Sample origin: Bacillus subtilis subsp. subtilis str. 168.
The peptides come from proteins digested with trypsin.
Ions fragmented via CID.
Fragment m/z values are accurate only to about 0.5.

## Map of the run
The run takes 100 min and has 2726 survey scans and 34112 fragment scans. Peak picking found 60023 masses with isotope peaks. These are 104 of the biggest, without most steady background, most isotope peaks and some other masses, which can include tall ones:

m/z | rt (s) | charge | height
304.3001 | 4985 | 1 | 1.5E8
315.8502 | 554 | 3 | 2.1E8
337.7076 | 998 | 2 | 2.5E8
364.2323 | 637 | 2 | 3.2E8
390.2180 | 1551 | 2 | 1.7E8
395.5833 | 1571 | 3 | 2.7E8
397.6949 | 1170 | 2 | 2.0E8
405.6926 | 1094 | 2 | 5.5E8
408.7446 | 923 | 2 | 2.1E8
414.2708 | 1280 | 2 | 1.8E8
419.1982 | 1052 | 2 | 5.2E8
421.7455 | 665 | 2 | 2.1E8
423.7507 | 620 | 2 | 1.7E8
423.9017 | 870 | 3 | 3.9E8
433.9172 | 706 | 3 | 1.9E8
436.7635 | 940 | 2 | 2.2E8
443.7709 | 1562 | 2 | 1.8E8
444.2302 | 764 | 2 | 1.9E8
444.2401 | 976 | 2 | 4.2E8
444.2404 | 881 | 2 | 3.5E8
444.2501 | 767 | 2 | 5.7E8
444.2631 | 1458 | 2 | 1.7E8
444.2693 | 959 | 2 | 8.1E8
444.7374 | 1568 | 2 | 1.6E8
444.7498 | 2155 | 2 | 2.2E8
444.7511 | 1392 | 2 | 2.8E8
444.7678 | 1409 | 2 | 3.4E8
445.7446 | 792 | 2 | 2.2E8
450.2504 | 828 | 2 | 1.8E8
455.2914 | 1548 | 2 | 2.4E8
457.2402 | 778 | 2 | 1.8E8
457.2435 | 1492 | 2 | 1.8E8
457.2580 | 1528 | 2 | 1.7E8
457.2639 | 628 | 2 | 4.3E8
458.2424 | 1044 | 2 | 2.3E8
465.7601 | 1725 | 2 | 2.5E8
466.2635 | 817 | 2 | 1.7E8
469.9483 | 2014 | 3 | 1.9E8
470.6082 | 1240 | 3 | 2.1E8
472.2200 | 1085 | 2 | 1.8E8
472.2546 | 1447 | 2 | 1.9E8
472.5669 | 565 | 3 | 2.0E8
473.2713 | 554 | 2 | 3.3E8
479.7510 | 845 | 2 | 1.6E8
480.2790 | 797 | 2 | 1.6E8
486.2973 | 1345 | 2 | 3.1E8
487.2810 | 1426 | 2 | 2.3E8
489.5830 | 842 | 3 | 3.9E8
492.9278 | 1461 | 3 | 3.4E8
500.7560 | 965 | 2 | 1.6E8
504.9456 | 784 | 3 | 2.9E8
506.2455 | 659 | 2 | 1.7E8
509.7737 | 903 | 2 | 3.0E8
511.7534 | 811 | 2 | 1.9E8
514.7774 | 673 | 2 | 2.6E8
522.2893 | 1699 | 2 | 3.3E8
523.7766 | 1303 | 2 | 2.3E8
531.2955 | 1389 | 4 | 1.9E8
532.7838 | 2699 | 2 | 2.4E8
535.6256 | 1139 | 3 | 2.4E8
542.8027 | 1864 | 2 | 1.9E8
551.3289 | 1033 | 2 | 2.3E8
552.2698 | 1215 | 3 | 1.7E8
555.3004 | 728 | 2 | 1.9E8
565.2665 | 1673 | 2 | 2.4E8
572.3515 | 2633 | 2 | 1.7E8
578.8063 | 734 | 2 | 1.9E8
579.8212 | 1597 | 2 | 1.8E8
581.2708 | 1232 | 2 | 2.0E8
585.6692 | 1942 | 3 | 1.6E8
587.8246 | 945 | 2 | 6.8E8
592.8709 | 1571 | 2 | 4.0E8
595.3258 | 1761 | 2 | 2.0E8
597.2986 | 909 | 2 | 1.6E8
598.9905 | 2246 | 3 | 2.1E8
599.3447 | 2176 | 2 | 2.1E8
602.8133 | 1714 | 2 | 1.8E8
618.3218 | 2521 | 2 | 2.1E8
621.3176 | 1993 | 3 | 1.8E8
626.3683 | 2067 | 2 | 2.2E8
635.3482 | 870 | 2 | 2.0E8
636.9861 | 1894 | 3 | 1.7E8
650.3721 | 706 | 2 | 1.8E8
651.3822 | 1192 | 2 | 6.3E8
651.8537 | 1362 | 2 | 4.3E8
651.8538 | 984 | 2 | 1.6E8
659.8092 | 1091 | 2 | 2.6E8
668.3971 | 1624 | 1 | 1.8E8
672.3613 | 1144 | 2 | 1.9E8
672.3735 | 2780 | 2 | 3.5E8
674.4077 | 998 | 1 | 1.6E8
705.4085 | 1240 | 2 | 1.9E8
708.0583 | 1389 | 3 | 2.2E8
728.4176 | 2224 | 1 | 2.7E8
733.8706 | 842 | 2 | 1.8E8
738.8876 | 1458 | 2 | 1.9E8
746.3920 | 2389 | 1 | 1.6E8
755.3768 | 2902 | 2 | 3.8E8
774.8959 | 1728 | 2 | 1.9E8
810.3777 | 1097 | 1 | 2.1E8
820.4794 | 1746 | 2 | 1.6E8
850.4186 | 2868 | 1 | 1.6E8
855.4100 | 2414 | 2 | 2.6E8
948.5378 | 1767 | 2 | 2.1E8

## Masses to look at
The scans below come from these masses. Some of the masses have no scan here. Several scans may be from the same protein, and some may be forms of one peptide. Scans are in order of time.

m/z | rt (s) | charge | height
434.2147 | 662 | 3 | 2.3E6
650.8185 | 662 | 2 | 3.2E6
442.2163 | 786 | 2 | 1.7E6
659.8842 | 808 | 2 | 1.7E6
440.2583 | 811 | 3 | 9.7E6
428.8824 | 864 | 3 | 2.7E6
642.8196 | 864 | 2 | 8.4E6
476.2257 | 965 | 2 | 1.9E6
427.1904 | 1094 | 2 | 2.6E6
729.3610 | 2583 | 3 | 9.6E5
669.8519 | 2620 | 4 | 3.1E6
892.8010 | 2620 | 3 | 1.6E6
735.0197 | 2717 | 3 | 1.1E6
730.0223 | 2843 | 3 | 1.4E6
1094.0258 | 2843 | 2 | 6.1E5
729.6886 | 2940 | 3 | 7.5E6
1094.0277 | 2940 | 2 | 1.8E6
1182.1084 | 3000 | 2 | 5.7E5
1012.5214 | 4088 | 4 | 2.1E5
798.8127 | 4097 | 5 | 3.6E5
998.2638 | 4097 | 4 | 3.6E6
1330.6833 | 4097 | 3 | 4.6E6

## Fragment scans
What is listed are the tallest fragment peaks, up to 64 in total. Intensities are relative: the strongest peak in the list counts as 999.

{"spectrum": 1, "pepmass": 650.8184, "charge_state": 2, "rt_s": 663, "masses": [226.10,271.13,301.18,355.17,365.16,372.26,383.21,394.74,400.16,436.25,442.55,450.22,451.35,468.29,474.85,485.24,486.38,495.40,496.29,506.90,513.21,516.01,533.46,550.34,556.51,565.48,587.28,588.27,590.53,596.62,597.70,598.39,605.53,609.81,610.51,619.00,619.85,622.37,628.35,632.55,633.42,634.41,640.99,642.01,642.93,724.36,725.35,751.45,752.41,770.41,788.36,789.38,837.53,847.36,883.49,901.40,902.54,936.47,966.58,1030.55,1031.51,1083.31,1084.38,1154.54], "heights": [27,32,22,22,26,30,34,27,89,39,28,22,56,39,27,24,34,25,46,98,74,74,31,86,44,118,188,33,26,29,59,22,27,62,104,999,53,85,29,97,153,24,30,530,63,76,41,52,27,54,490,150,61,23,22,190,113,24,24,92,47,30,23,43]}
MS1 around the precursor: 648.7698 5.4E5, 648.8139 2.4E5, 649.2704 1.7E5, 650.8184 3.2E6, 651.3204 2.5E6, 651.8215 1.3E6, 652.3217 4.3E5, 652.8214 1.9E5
Candidate peptides:
1. GNVEIHTNAM[Oxidation]AK - 0.99
Fragment assignments: 365.16 is y3, 436.25 is y4, 550.34 is y5, 788.36 is y7, 394.74 is y7 2+, 901.40 is y8, 451.35 is y8 2+, 1030.55 is y9, 565.48 is y10 2+, 271.13 is b3, 400.16 is b4, 513.21 is b5, 751.45 is b7, 936.47 is b9, 1154.54 is b11, 770.41 is y7-H2O, 883.49 is y8-H2O, 506.90 is y9-H2O 2+, 383.21 is b4-NH3, 496.29 is b5-NH3, 847.36 is b8-H2O, 372.26 is a4, 485.24 is a5, 622.37 is y11 2+ or a6, 633.42 is b6-NH3 or y6-H2O, 642.01 is prec-H2O 2+, 752.41 is b7 13C, 789.38 is y7 13C, 902.54 is y8 13C, 1031.51 is y9 13C

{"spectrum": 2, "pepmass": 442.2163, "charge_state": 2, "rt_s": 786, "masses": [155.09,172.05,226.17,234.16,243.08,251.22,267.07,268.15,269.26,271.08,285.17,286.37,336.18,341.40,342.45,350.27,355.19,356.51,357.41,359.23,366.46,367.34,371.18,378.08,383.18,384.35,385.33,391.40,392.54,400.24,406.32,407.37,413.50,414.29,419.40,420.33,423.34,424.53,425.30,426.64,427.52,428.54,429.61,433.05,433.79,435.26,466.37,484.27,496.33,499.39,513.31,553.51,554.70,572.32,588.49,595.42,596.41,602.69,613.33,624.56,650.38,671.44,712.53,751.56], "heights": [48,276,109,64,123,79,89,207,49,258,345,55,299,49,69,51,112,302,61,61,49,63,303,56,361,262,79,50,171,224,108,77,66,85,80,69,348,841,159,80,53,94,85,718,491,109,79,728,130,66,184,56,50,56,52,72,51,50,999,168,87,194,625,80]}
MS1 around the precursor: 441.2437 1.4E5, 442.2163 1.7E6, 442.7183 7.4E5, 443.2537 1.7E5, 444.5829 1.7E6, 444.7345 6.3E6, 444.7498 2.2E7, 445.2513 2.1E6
Compared with scan 1, the neutral mass is about 417.20 Da lighter. Recurring here: scan 1's b3, b4 and b5. Moved by the same mass: scan 1's y7 to 371.18 (y3 here), y8 to 484.27 (y4 here), y9 to 613.33 (y5 here).
Candidate peptides:
1. GNVEIHTN - 0.99
Fragment assignments: 234.16 is y2, 371.18 is y3, 484.27 is y4, 613.33 is y5, 712.53 is y6, 172.05 is b2, 271.08 is b3, 400.24 is b4, 513.31 is b5, 650.38 is b6, 466.37 is y4-H2O, 155.09 is b2-NH3, 383.18 is b4-NH3, 496.33 is b5-NH3, 243.08 is a3, 433.05 is prec-H2O 2+

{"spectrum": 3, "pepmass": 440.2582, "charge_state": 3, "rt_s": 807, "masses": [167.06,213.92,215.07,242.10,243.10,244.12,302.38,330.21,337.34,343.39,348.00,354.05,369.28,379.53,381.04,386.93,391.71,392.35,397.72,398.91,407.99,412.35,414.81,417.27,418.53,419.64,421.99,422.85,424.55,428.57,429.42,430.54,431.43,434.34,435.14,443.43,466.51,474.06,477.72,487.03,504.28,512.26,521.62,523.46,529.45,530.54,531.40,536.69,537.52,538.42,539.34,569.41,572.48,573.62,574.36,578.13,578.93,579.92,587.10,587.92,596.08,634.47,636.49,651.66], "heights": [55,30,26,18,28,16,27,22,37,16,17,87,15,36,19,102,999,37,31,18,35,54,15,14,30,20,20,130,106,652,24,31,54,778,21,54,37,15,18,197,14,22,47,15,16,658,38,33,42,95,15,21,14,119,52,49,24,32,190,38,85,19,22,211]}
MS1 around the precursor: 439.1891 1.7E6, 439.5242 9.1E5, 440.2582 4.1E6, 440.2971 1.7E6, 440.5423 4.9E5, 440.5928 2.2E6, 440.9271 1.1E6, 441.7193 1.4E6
Candidate peptides:
1. QMSSLVTRRLK - 0.99
Fragment assignments: 337.34 is y5 2+, 386.93 is y6 2+, 487.03 is y8 2+, 596.08 is y10 2+, 391.71 is b10 3+, 354.05 is y9 3+ or b9 3+, 530.54 is y9 2+ or b9 2+, 587.10 is b10 2+ or y10-H2O 2+

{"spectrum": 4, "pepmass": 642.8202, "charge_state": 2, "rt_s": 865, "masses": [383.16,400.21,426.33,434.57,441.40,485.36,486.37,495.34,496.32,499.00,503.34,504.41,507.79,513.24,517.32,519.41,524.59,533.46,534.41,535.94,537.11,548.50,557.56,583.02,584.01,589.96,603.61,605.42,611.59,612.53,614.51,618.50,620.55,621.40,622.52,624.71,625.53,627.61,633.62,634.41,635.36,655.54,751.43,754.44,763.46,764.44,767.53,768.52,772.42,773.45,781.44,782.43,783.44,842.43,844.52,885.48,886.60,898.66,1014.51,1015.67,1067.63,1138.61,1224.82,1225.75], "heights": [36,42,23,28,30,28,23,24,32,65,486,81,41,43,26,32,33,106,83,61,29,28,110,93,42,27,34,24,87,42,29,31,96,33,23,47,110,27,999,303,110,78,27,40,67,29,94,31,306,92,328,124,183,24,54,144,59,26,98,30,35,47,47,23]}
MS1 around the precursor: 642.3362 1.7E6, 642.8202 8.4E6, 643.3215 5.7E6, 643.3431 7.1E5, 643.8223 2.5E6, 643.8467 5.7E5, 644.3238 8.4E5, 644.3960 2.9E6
Compared with scan 1, this peptide measures about 16.00 Da lighter. The peaks in common include that scan's b4, b5 and b7. Moved by the same mass, divided by the ion's charge: scan 1's b11 to 1138.61, y7 to 772.42, y8 to 885.48, y9 to 1014.51, y10 2+ to 557.56.
Candidate peptides:
1. GNVEIHTNAMAK - 0.99
Fragment assignments: 635.36 is y6, 772.42 is y7, 885.48 is y8, 1014.51 is y9, 507.79 is y9 2+, 557.56 is y10 2+, 400.21 is b4, 513.24 is b5, 751.43 is b7, 1067.63 is b10, 1138.61 is b11, 517.32 is y5-NH3, 754.44 is y7-H2O, 383.16 is b4-NH3, 495.34 is b5-H2O, 496.32 is b5-NH3, 485.36 is a5, 633.62 is prec-H2O 2+, 773.45 is y7 13C, 886.60 is y8 13C, 1015.67 is y9 13C

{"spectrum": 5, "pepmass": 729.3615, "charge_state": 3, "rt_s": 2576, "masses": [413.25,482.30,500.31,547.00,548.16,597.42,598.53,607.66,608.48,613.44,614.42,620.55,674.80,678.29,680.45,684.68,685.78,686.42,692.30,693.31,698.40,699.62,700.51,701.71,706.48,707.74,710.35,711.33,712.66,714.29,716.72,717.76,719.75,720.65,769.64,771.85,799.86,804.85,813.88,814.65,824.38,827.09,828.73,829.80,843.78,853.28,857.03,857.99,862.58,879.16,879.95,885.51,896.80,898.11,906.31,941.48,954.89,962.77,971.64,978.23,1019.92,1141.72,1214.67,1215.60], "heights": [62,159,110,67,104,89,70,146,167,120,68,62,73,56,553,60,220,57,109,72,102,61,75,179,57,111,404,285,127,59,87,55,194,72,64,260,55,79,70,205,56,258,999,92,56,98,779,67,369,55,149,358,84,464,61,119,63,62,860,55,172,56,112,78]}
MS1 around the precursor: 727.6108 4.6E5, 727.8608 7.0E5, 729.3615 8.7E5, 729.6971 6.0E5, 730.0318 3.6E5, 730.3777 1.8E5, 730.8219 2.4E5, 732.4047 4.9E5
Candidate peptides:
1. FPFAANGRALSLNETDGFMK - 0.99
Fragment assignments: 482.30 is y4, 597.42 is y5, 698.40 is y6, 941.48 is y8, 1141.72 is y10, 827.09 is y15 2+, 862.58 is y16 2+, 898.11 is y17 2+, 971.64 is y18 2+, 1019.92 is y19 2+, 853.28 is b16 2+, 680.45 is b13 2+ or y19 3+

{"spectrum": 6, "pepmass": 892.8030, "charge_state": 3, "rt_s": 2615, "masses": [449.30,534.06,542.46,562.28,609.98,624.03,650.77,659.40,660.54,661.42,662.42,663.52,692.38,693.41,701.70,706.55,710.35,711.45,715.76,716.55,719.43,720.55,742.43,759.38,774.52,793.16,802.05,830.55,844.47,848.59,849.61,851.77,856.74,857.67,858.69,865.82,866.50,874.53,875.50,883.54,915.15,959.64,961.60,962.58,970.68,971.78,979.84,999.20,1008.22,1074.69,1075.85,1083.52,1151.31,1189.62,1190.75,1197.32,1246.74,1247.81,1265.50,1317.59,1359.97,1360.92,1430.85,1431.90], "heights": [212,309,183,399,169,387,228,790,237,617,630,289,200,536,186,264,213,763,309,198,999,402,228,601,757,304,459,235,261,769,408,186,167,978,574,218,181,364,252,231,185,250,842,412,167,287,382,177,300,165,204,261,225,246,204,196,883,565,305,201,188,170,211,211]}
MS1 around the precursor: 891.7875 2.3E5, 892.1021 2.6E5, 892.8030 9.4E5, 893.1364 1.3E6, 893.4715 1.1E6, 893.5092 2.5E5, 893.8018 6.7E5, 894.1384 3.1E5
Candidate peptides:
1. QC[Carbamidomethyl]RTNVPNIYAIGDIIEGPPLAHK - 0.99
Fragment assignments: 662.42 is y6, 719.43 is y7, 848.59 is y8, 961.60 is y9, 1074.69 is y10, 1189.62 is y11, 1246.74 is y12, 959.64 is y18 2+, 711.45 is y20 3+, 759.38 is b6, 1083.52 is b9, 542.46 is b9 2+, 1317.59 is b11, 659.40 is b11 2+, 802.05 is b14 2+, 915.15 is b16 2+, 979.84 is b17 2+, 1008.22 is b18 2+, 1197.32 is b22 2+, 1265.50 is b23 2+, 830.55 is y8-H2O, 742.43 is b6-NH3, 999.20 is b18-H2O 2+, 624.03 is y12 2+ or b10 2+, 715.76 is b12 2+ or y14 2+, 970.68 is b17-H2O 2+ or b8, 1430.85 is y14 or b12, 663.52 is y6 13C, 720.55 is y7 13C, 849.61 is y8 13C, 962.58 is y9 13C, 1190.75 is y11 13C, 1247.81 is y12 13C

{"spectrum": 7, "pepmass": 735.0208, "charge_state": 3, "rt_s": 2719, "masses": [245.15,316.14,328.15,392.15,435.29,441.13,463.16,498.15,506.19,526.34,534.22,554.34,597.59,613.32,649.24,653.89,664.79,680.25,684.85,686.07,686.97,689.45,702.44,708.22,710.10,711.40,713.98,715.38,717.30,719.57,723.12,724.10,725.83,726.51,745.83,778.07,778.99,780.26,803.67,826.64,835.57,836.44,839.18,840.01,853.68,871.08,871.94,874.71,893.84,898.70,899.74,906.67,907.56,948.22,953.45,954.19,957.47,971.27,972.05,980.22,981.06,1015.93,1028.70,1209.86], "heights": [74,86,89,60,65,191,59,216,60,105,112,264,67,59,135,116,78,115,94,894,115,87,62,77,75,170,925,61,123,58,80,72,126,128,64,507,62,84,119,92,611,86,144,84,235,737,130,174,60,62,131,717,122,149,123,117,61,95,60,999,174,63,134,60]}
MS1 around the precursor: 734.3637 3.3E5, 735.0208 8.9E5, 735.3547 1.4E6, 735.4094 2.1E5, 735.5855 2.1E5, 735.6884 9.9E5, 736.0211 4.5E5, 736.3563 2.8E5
Compared with scan 5, the neutral mass is about 16.98 Da heavier. Shared peaks include scan 5's b16 2+. Moved by the same mass, divided by the ion's charge: scan 5's y15 2+ to 835.57, y16 2+ to 871.08, y17 2+ to 906.67, y18 2+ to 980.22.
Candidate peptides:
1. FPFAAN[Deamidated]GRALSLNETDGFM[Oxidation]K - 0.98
Fragment assignments: 441.13 is y3, 498.15 is y4, 613.32 is y5, 713.98 is y6, 957.47 is y8, 778.07 is y14 2+, 835.57 is y15 2+, 871.08 is y16 2+, 906.67 is y17 2+, 980.22 is y18 2+, 653.89 is y18 3+, 686.07 is y19 3+, 245.15 is b2, 392.15 is b3, 463.16 is b4, 534.22 is b5, 649.24 is b6, 853.68 is b16 2+, 506.19 is a5

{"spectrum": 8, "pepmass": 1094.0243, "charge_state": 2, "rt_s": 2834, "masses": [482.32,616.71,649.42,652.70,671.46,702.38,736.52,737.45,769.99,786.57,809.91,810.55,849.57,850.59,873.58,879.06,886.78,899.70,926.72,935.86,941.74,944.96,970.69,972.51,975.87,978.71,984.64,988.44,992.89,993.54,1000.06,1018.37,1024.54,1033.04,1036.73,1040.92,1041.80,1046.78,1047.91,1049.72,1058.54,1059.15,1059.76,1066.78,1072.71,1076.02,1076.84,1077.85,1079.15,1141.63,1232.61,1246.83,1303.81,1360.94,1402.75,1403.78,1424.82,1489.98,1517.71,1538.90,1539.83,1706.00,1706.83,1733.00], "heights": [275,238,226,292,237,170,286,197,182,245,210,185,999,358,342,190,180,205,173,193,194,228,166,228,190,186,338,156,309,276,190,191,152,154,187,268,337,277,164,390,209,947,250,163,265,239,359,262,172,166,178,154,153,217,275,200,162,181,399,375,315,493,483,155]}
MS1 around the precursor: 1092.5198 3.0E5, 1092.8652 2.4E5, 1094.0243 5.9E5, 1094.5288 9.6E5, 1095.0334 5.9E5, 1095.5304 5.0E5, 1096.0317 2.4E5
Candidate peptides: not identified

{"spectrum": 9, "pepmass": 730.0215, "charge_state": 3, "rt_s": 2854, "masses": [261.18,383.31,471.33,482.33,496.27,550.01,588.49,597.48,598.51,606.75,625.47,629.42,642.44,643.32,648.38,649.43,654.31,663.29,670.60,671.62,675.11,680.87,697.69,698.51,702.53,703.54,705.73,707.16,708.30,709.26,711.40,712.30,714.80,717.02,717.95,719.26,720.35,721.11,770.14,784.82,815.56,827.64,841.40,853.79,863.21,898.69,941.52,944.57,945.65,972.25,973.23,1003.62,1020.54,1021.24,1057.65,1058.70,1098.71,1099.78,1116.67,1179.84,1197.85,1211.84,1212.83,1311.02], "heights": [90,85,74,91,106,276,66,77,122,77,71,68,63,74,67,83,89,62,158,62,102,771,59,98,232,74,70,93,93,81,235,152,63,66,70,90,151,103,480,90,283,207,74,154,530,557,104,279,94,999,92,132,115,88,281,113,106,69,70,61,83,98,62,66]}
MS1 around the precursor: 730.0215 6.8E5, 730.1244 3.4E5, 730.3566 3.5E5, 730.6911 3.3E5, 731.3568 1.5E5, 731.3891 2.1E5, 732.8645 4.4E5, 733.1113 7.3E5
Candidate peptides:
1. FPFAAN[Deamidated]GRALSLNETDGFMK isolated at M+1 - 0.90
Fragment assignments: 482.33 is y4, 597.48 is y5, 698.51 is y6, 941.52 is y8, 471.33 is y8 2+, 663.29 is y12 2+, 770.14 is y14 2+, 827.64 is y15 2+, 863.21 is y16 2+, 898.69 is y17 2+, 972.25 is y18 2+, 648.38 is y18 3+, 1020.54 is y19 2+, 649.43 is b6, 1021.24 is b19 2+, 261.18 is y2-NH3, 654.31 is y12-H2O 2+, 680.87 is b13 2+ or y19 3+, 853.79 is b16 2+ or y16-H2O 2+

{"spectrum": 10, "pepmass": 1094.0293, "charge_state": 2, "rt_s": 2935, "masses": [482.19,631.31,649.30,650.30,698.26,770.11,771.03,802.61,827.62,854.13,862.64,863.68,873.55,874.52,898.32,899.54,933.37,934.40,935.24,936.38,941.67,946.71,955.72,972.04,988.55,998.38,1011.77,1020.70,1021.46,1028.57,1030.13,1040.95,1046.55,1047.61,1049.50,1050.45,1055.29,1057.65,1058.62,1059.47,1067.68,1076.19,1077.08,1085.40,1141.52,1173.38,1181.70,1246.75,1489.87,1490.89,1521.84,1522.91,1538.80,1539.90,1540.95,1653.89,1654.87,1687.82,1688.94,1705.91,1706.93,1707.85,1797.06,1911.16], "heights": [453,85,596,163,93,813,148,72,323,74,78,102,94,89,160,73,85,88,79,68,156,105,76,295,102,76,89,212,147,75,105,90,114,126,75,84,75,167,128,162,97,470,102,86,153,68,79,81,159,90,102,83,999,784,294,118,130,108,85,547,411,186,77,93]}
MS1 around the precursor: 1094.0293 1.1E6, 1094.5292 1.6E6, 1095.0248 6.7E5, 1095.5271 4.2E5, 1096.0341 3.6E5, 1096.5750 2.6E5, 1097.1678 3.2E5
Compared with scan 5, the neutral mass is about 0.98 Da heavier. Shared peaks include that scan's y4, y6, y8, y10 and y18 2+.
Candidate peptides:
1. FPFAAN[Deamidated]GRALSLNETDGFMK - 0.90
Fragment assignments: 482.19 is y4, 698.26 is y6, 941.67 is y8, 1141.52 is y10, 1538.80 is y14, 770.11 is y14 2+, 1653.89 is y15, 972.04 is y18 2+, 1020.70 is y19 2+, 649.30 is b6, 862.64 is b8, 933.37 is b9, 1046.55 is b10, 1246.75 is b12, 1489.87 is b14, 1705.91 is b16, 955.72 is b18 2+, 1521.84 is y14-NH3, 631.31 is b6-H2O, 1028.57 is b10-H2O, 1687.82 is b16-H2O, 827.62 is y15 2+ or y7, 1085.40 is prec-H2O 2+, 650.30 is b6 13C, 1490.89 is b14 13C, 1522.91 is y14-NH3 13C, 1539.90 is y14 13C, 1654.87 is y15 13C, 1706.93 is b16 13C

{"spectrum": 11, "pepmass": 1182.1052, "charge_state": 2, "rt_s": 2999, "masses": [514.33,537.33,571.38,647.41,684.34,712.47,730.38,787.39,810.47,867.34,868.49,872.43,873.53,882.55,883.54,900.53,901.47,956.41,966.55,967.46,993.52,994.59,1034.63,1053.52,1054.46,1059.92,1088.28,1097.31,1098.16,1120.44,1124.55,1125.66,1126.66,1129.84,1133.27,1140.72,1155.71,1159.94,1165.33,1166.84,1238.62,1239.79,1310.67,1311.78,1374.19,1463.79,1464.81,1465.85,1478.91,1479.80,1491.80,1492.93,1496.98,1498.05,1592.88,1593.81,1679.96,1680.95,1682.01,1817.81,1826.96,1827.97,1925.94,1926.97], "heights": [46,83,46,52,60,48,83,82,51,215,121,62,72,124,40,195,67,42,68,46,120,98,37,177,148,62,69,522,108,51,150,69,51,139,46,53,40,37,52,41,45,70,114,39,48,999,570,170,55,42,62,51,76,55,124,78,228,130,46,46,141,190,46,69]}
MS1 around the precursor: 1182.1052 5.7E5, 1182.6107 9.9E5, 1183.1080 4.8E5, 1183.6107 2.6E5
Candidate peptides:
1. GIPAVVFSEPELASVGYTEAQAK - 0.99
Fragment assignments: 647.41 is y6, 810.47 is y7, 867.34 is y8, 966.55 is y9, 1053.52 is y10, 1124.55 is y11, 1463.79 is y14, 1592.88 is y15, 1679.96 is y16, 1826.96 is y17, 1925.94 is y18, 1097.31 is y21 2+, 537.33 is b6, 684.34 is b7, 900.53 is b9, 1239.79 is b12, 1310.67 is b13, 1817.81 is b18, 882.55 is b9-H2O, 1478.91 is b15-H2O, 872.43 is a9, 868.49 is y8 13C, 883.54 is b9-H2O 13C, 901.47 is b9 13C, 967.46 is y9 13C, 1054.46 is y10 13C, 1125.66 is y11 13C, 1311.78 is b13 13C, 1464.81 is y14 13C, 1593.81 is y15 13C, 1680.95 is y16 13C, 1827.97 is y17 13C

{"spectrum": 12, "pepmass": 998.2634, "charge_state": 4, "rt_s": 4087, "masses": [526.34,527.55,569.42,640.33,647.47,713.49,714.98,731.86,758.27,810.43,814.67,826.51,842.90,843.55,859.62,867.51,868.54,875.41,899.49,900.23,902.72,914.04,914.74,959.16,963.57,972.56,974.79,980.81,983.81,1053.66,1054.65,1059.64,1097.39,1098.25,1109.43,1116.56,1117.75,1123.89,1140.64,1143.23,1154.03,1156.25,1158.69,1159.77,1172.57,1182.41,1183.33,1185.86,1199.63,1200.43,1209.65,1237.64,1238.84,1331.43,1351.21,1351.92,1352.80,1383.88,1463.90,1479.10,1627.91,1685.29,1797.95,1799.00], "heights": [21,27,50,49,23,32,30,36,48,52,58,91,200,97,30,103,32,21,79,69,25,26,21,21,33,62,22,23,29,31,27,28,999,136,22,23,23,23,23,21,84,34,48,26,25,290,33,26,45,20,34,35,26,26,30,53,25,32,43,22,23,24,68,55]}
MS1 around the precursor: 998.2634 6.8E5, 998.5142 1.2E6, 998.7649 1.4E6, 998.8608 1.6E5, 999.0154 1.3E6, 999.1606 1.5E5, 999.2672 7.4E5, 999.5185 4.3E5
Compared with scan 11, this peptide measures about 1626.83 Da heavier. Shared peaks include that scan's y6, y7, y8, y10, y14 and y21 2+.
Candidate peptides:
1. IAAEAIAGEPAEIDYLGIPAVVFSEPELASVGYTEAQAK - 0.90
Fragment assignments: 647.47 is y6, 810.43 is y7, 867.51 is y8, 1053.66 is y10, 1237.64 is y12, 1463.90 is y14, 914.04 is y17 2+, 963.57 is y18 2+, 1097.39 is y21 2+, 1154.03 is y22 2+, 1182.41 is y23 2+, 569.42 is b6, 826.51 is b9, 1627.91 is b16, 842.90 is b17 2+, 1797.95 is b18, 1156.25 is b23 2+, 868.54 is y8 13C, 1054.65 is y10 13C, 1799.00 is b18 13C

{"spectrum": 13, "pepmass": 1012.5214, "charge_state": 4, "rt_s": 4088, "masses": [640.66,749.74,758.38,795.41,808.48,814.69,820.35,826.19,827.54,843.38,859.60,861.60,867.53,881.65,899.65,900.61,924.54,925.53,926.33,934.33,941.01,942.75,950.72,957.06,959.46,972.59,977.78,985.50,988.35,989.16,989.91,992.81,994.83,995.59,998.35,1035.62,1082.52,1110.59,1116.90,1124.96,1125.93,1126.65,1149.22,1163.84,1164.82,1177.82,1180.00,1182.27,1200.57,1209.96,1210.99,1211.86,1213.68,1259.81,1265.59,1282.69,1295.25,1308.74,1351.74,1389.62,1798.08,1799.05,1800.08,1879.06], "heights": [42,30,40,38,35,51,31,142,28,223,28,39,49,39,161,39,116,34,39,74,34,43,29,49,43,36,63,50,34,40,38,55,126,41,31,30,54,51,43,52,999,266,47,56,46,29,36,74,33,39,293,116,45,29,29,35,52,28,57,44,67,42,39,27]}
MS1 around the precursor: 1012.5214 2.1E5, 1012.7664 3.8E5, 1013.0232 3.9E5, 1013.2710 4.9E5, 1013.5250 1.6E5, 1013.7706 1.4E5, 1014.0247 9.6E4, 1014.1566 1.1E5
Candidate peptides:
1. IAAEAIAGEPAEIDYLGIPAVVFSEPELASVGYTE[Carbamidomethyl]AQAK - 0.30
Fragment assignments: 867.53 is y7, 924.54 is y8, 1110.59 is y10, 1125.93 is y21 2+, 1182.27 is y22 2+, 1210.99 is y23 2+, 1351.74 is b14, 1798.08 is b18, 899.65 is b18 2+, 808.48 is b9-H2O, 843.38 is b17 2+ or b25 3+, 925.53 is y8 13C, 1799.05 is b18 13C

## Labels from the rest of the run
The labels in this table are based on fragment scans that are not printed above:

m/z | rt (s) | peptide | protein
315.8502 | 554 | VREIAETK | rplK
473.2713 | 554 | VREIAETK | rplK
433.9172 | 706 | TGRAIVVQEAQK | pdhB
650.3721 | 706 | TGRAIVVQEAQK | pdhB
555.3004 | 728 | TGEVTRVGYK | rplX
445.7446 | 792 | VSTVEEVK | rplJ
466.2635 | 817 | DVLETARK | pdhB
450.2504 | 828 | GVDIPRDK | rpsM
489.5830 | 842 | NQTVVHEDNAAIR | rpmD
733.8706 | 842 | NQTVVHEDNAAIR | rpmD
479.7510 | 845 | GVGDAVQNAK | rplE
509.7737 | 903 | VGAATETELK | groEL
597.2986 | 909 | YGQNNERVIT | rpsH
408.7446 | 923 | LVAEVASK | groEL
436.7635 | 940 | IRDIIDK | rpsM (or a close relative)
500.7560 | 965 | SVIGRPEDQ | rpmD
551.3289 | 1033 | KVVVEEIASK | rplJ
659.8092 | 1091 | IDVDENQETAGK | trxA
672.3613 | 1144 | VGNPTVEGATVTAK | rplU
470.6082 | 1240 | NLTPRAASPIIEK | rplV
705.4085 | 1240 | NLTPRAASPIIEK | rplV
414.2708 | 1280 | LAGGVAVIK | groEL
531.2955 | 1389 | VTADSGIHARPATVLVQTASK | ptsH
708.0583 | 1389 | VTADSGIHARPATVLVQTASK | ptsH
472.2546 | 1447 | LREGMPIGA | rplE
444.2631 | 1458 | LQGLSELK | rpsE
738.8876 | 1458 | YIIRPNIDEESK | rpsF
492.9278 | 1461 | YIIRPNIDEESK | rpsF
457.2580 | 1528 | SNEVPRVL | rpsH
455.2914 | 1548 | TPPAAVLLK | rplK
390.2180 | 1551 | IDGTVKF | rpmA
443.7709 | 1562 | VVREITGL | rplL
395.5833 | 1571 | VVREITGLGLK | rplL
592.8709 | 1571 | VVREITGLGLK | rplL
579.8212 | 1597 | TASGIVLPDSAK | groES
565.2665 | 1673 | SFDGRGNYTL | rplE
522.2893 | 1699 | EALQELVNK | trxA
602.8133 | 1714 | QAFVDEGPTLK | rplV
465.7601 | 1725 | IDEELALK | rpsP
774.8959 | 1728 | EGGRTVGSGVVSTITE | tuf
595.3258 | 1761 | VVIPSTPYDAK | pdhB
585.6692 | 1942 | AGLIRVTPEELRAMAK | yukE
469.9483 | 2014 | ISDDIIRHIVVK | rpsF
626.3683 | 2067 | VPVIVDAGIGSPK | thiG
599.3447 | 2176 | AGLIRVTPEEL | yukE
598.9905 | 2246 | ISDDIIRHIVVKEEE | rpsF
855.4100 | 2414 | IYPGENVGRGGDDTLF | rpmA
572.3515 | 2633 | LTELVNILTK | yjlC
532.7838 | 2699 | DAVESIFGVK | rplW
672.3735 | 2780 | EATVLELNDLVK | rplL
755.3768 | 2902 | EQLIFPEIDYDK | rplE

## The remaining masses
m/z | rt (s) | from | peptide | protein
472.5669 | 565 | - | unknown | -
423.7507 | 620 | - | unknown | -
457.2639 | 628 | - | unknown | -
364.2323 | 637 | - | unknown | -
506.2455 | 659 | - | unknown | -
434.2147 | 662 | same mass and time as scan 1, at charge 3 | GNVEIHTNAM[Oxidation]AK | pdhD
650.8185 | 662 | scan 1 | GNVEIHTNAM[Oxidation]AK | pdhD
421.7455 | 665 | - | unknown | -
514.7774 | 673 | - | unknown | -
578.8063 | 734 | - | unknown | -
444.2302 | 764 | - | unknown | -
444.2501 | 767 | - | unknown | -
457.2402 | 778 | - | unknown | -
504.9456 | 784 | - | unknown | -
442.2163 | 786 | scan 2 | GNVEIHTN | pdhD
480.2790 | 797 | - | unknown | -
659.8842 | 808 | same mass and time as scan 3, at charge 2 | QMSSLVTRRLK | pdhD
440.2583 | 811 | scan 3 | QMSSLVTRRLK | pdhD
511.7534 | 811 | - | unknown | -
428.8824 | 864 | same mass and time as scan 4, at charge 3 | GNVEIHTNAMAK | pdhD
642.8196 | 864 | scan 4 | GNVEIHTNAMAK | pdhD
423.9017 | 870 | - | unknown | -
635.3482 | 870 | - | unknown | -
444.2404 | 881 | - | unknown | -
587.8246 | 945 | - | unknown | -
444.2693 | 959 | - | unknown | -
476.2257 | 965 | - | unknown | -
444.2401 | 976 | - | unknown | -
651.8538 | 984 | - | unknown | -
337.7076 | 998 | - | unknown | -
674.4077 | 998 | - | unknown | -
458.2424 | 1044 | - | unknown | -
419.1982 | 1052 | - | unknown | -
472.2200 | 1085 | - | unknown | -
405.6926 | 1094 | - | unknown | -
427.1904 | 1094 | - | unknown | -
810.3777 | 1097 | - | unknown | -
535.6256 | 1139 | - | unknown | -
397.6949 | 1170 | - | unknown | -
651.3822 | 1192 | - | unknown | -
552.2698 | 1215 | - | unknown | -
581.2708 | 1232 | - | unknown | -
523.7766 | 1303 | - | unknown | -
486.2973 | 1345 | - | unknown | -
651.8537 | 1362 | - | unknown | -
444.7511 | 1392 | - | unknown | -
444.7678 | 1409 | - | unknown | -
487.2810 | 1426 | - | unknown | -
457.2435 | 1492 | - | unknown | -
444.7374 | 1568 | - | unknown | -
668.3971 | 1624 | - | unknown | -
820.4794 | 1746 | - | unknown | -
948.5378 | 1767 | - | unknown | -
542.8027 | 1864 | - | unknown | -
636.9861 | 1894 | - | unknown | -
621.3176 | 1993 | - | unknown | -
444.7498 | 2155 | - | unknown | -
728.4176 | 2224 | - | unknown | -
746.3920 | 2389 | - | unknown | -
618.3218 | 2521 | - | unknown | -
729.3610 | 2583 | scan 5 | FPFAANGRALSLNETDGFMK | pdhD
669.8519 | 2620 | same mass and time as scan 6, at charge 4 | QC[Carbamidomethyl]RTNVPNIYAIGDIIEGPPLAHK | pdhD
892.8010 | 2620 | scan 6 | QC[Carbamidomethyl]RTNVPNIYAIGDIIEGPPLAHK | pdhD
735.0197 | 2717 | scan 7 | FPFAAN[Deamidated]GRALSLNETDGFM[Oxidation]K | pdhD
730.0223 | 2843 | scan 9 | FPFAAN[Deamidated]GRALSLNETDGFMK isolated at M+1 | pdhD
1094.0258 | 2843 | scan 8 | unknown | -
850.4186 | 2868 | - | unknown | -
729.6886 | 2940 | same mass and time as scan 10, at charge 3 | FPFAAN[Deamidated]GRALSLNETDGFMK | pdhD
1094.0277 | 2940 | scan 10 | FPFAAN[Deamidated]GRALSLNETDGFMK | pdhD
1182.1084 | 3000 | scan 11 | GIPAVVFSEPELASVGYTEAQAK | pdhD
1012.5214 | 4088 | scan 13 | IAAEAIAGEPAEIDYLGIPAVVFSEPELASVGYTE[Carbamidomethyl]AQAK (only a guess) | pdhD, if the peptide is right
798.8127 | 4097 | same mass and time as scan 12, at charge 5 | IAAEAIAGEPAEIDYLGIPAVVFSEPELASVGYTEAQAK | pdhD
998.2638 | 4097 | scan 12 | IAAEAIAGEPAEIDYLGIPAVVFSEPELASVGYTEAQAK | pdhD
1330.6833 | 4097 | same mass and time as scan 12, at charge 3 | IAAEAIAGEPAEIDYLGIPAVVFSEPELASVGYTEAQAK | pdhD
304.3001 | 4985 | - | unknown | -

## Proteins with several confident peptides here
- Scans 1, 2, 3, 4, 5, 6, 7, 9, 10, 11 and 12: 7 peptides of Dihydrolipoyl dehydrogenase (pdhD, P21880). These scans cover residues 218-228, 231-242, 302-325, 332-370 and 381-400 of its 470 residues. Scan 13 may belong here too.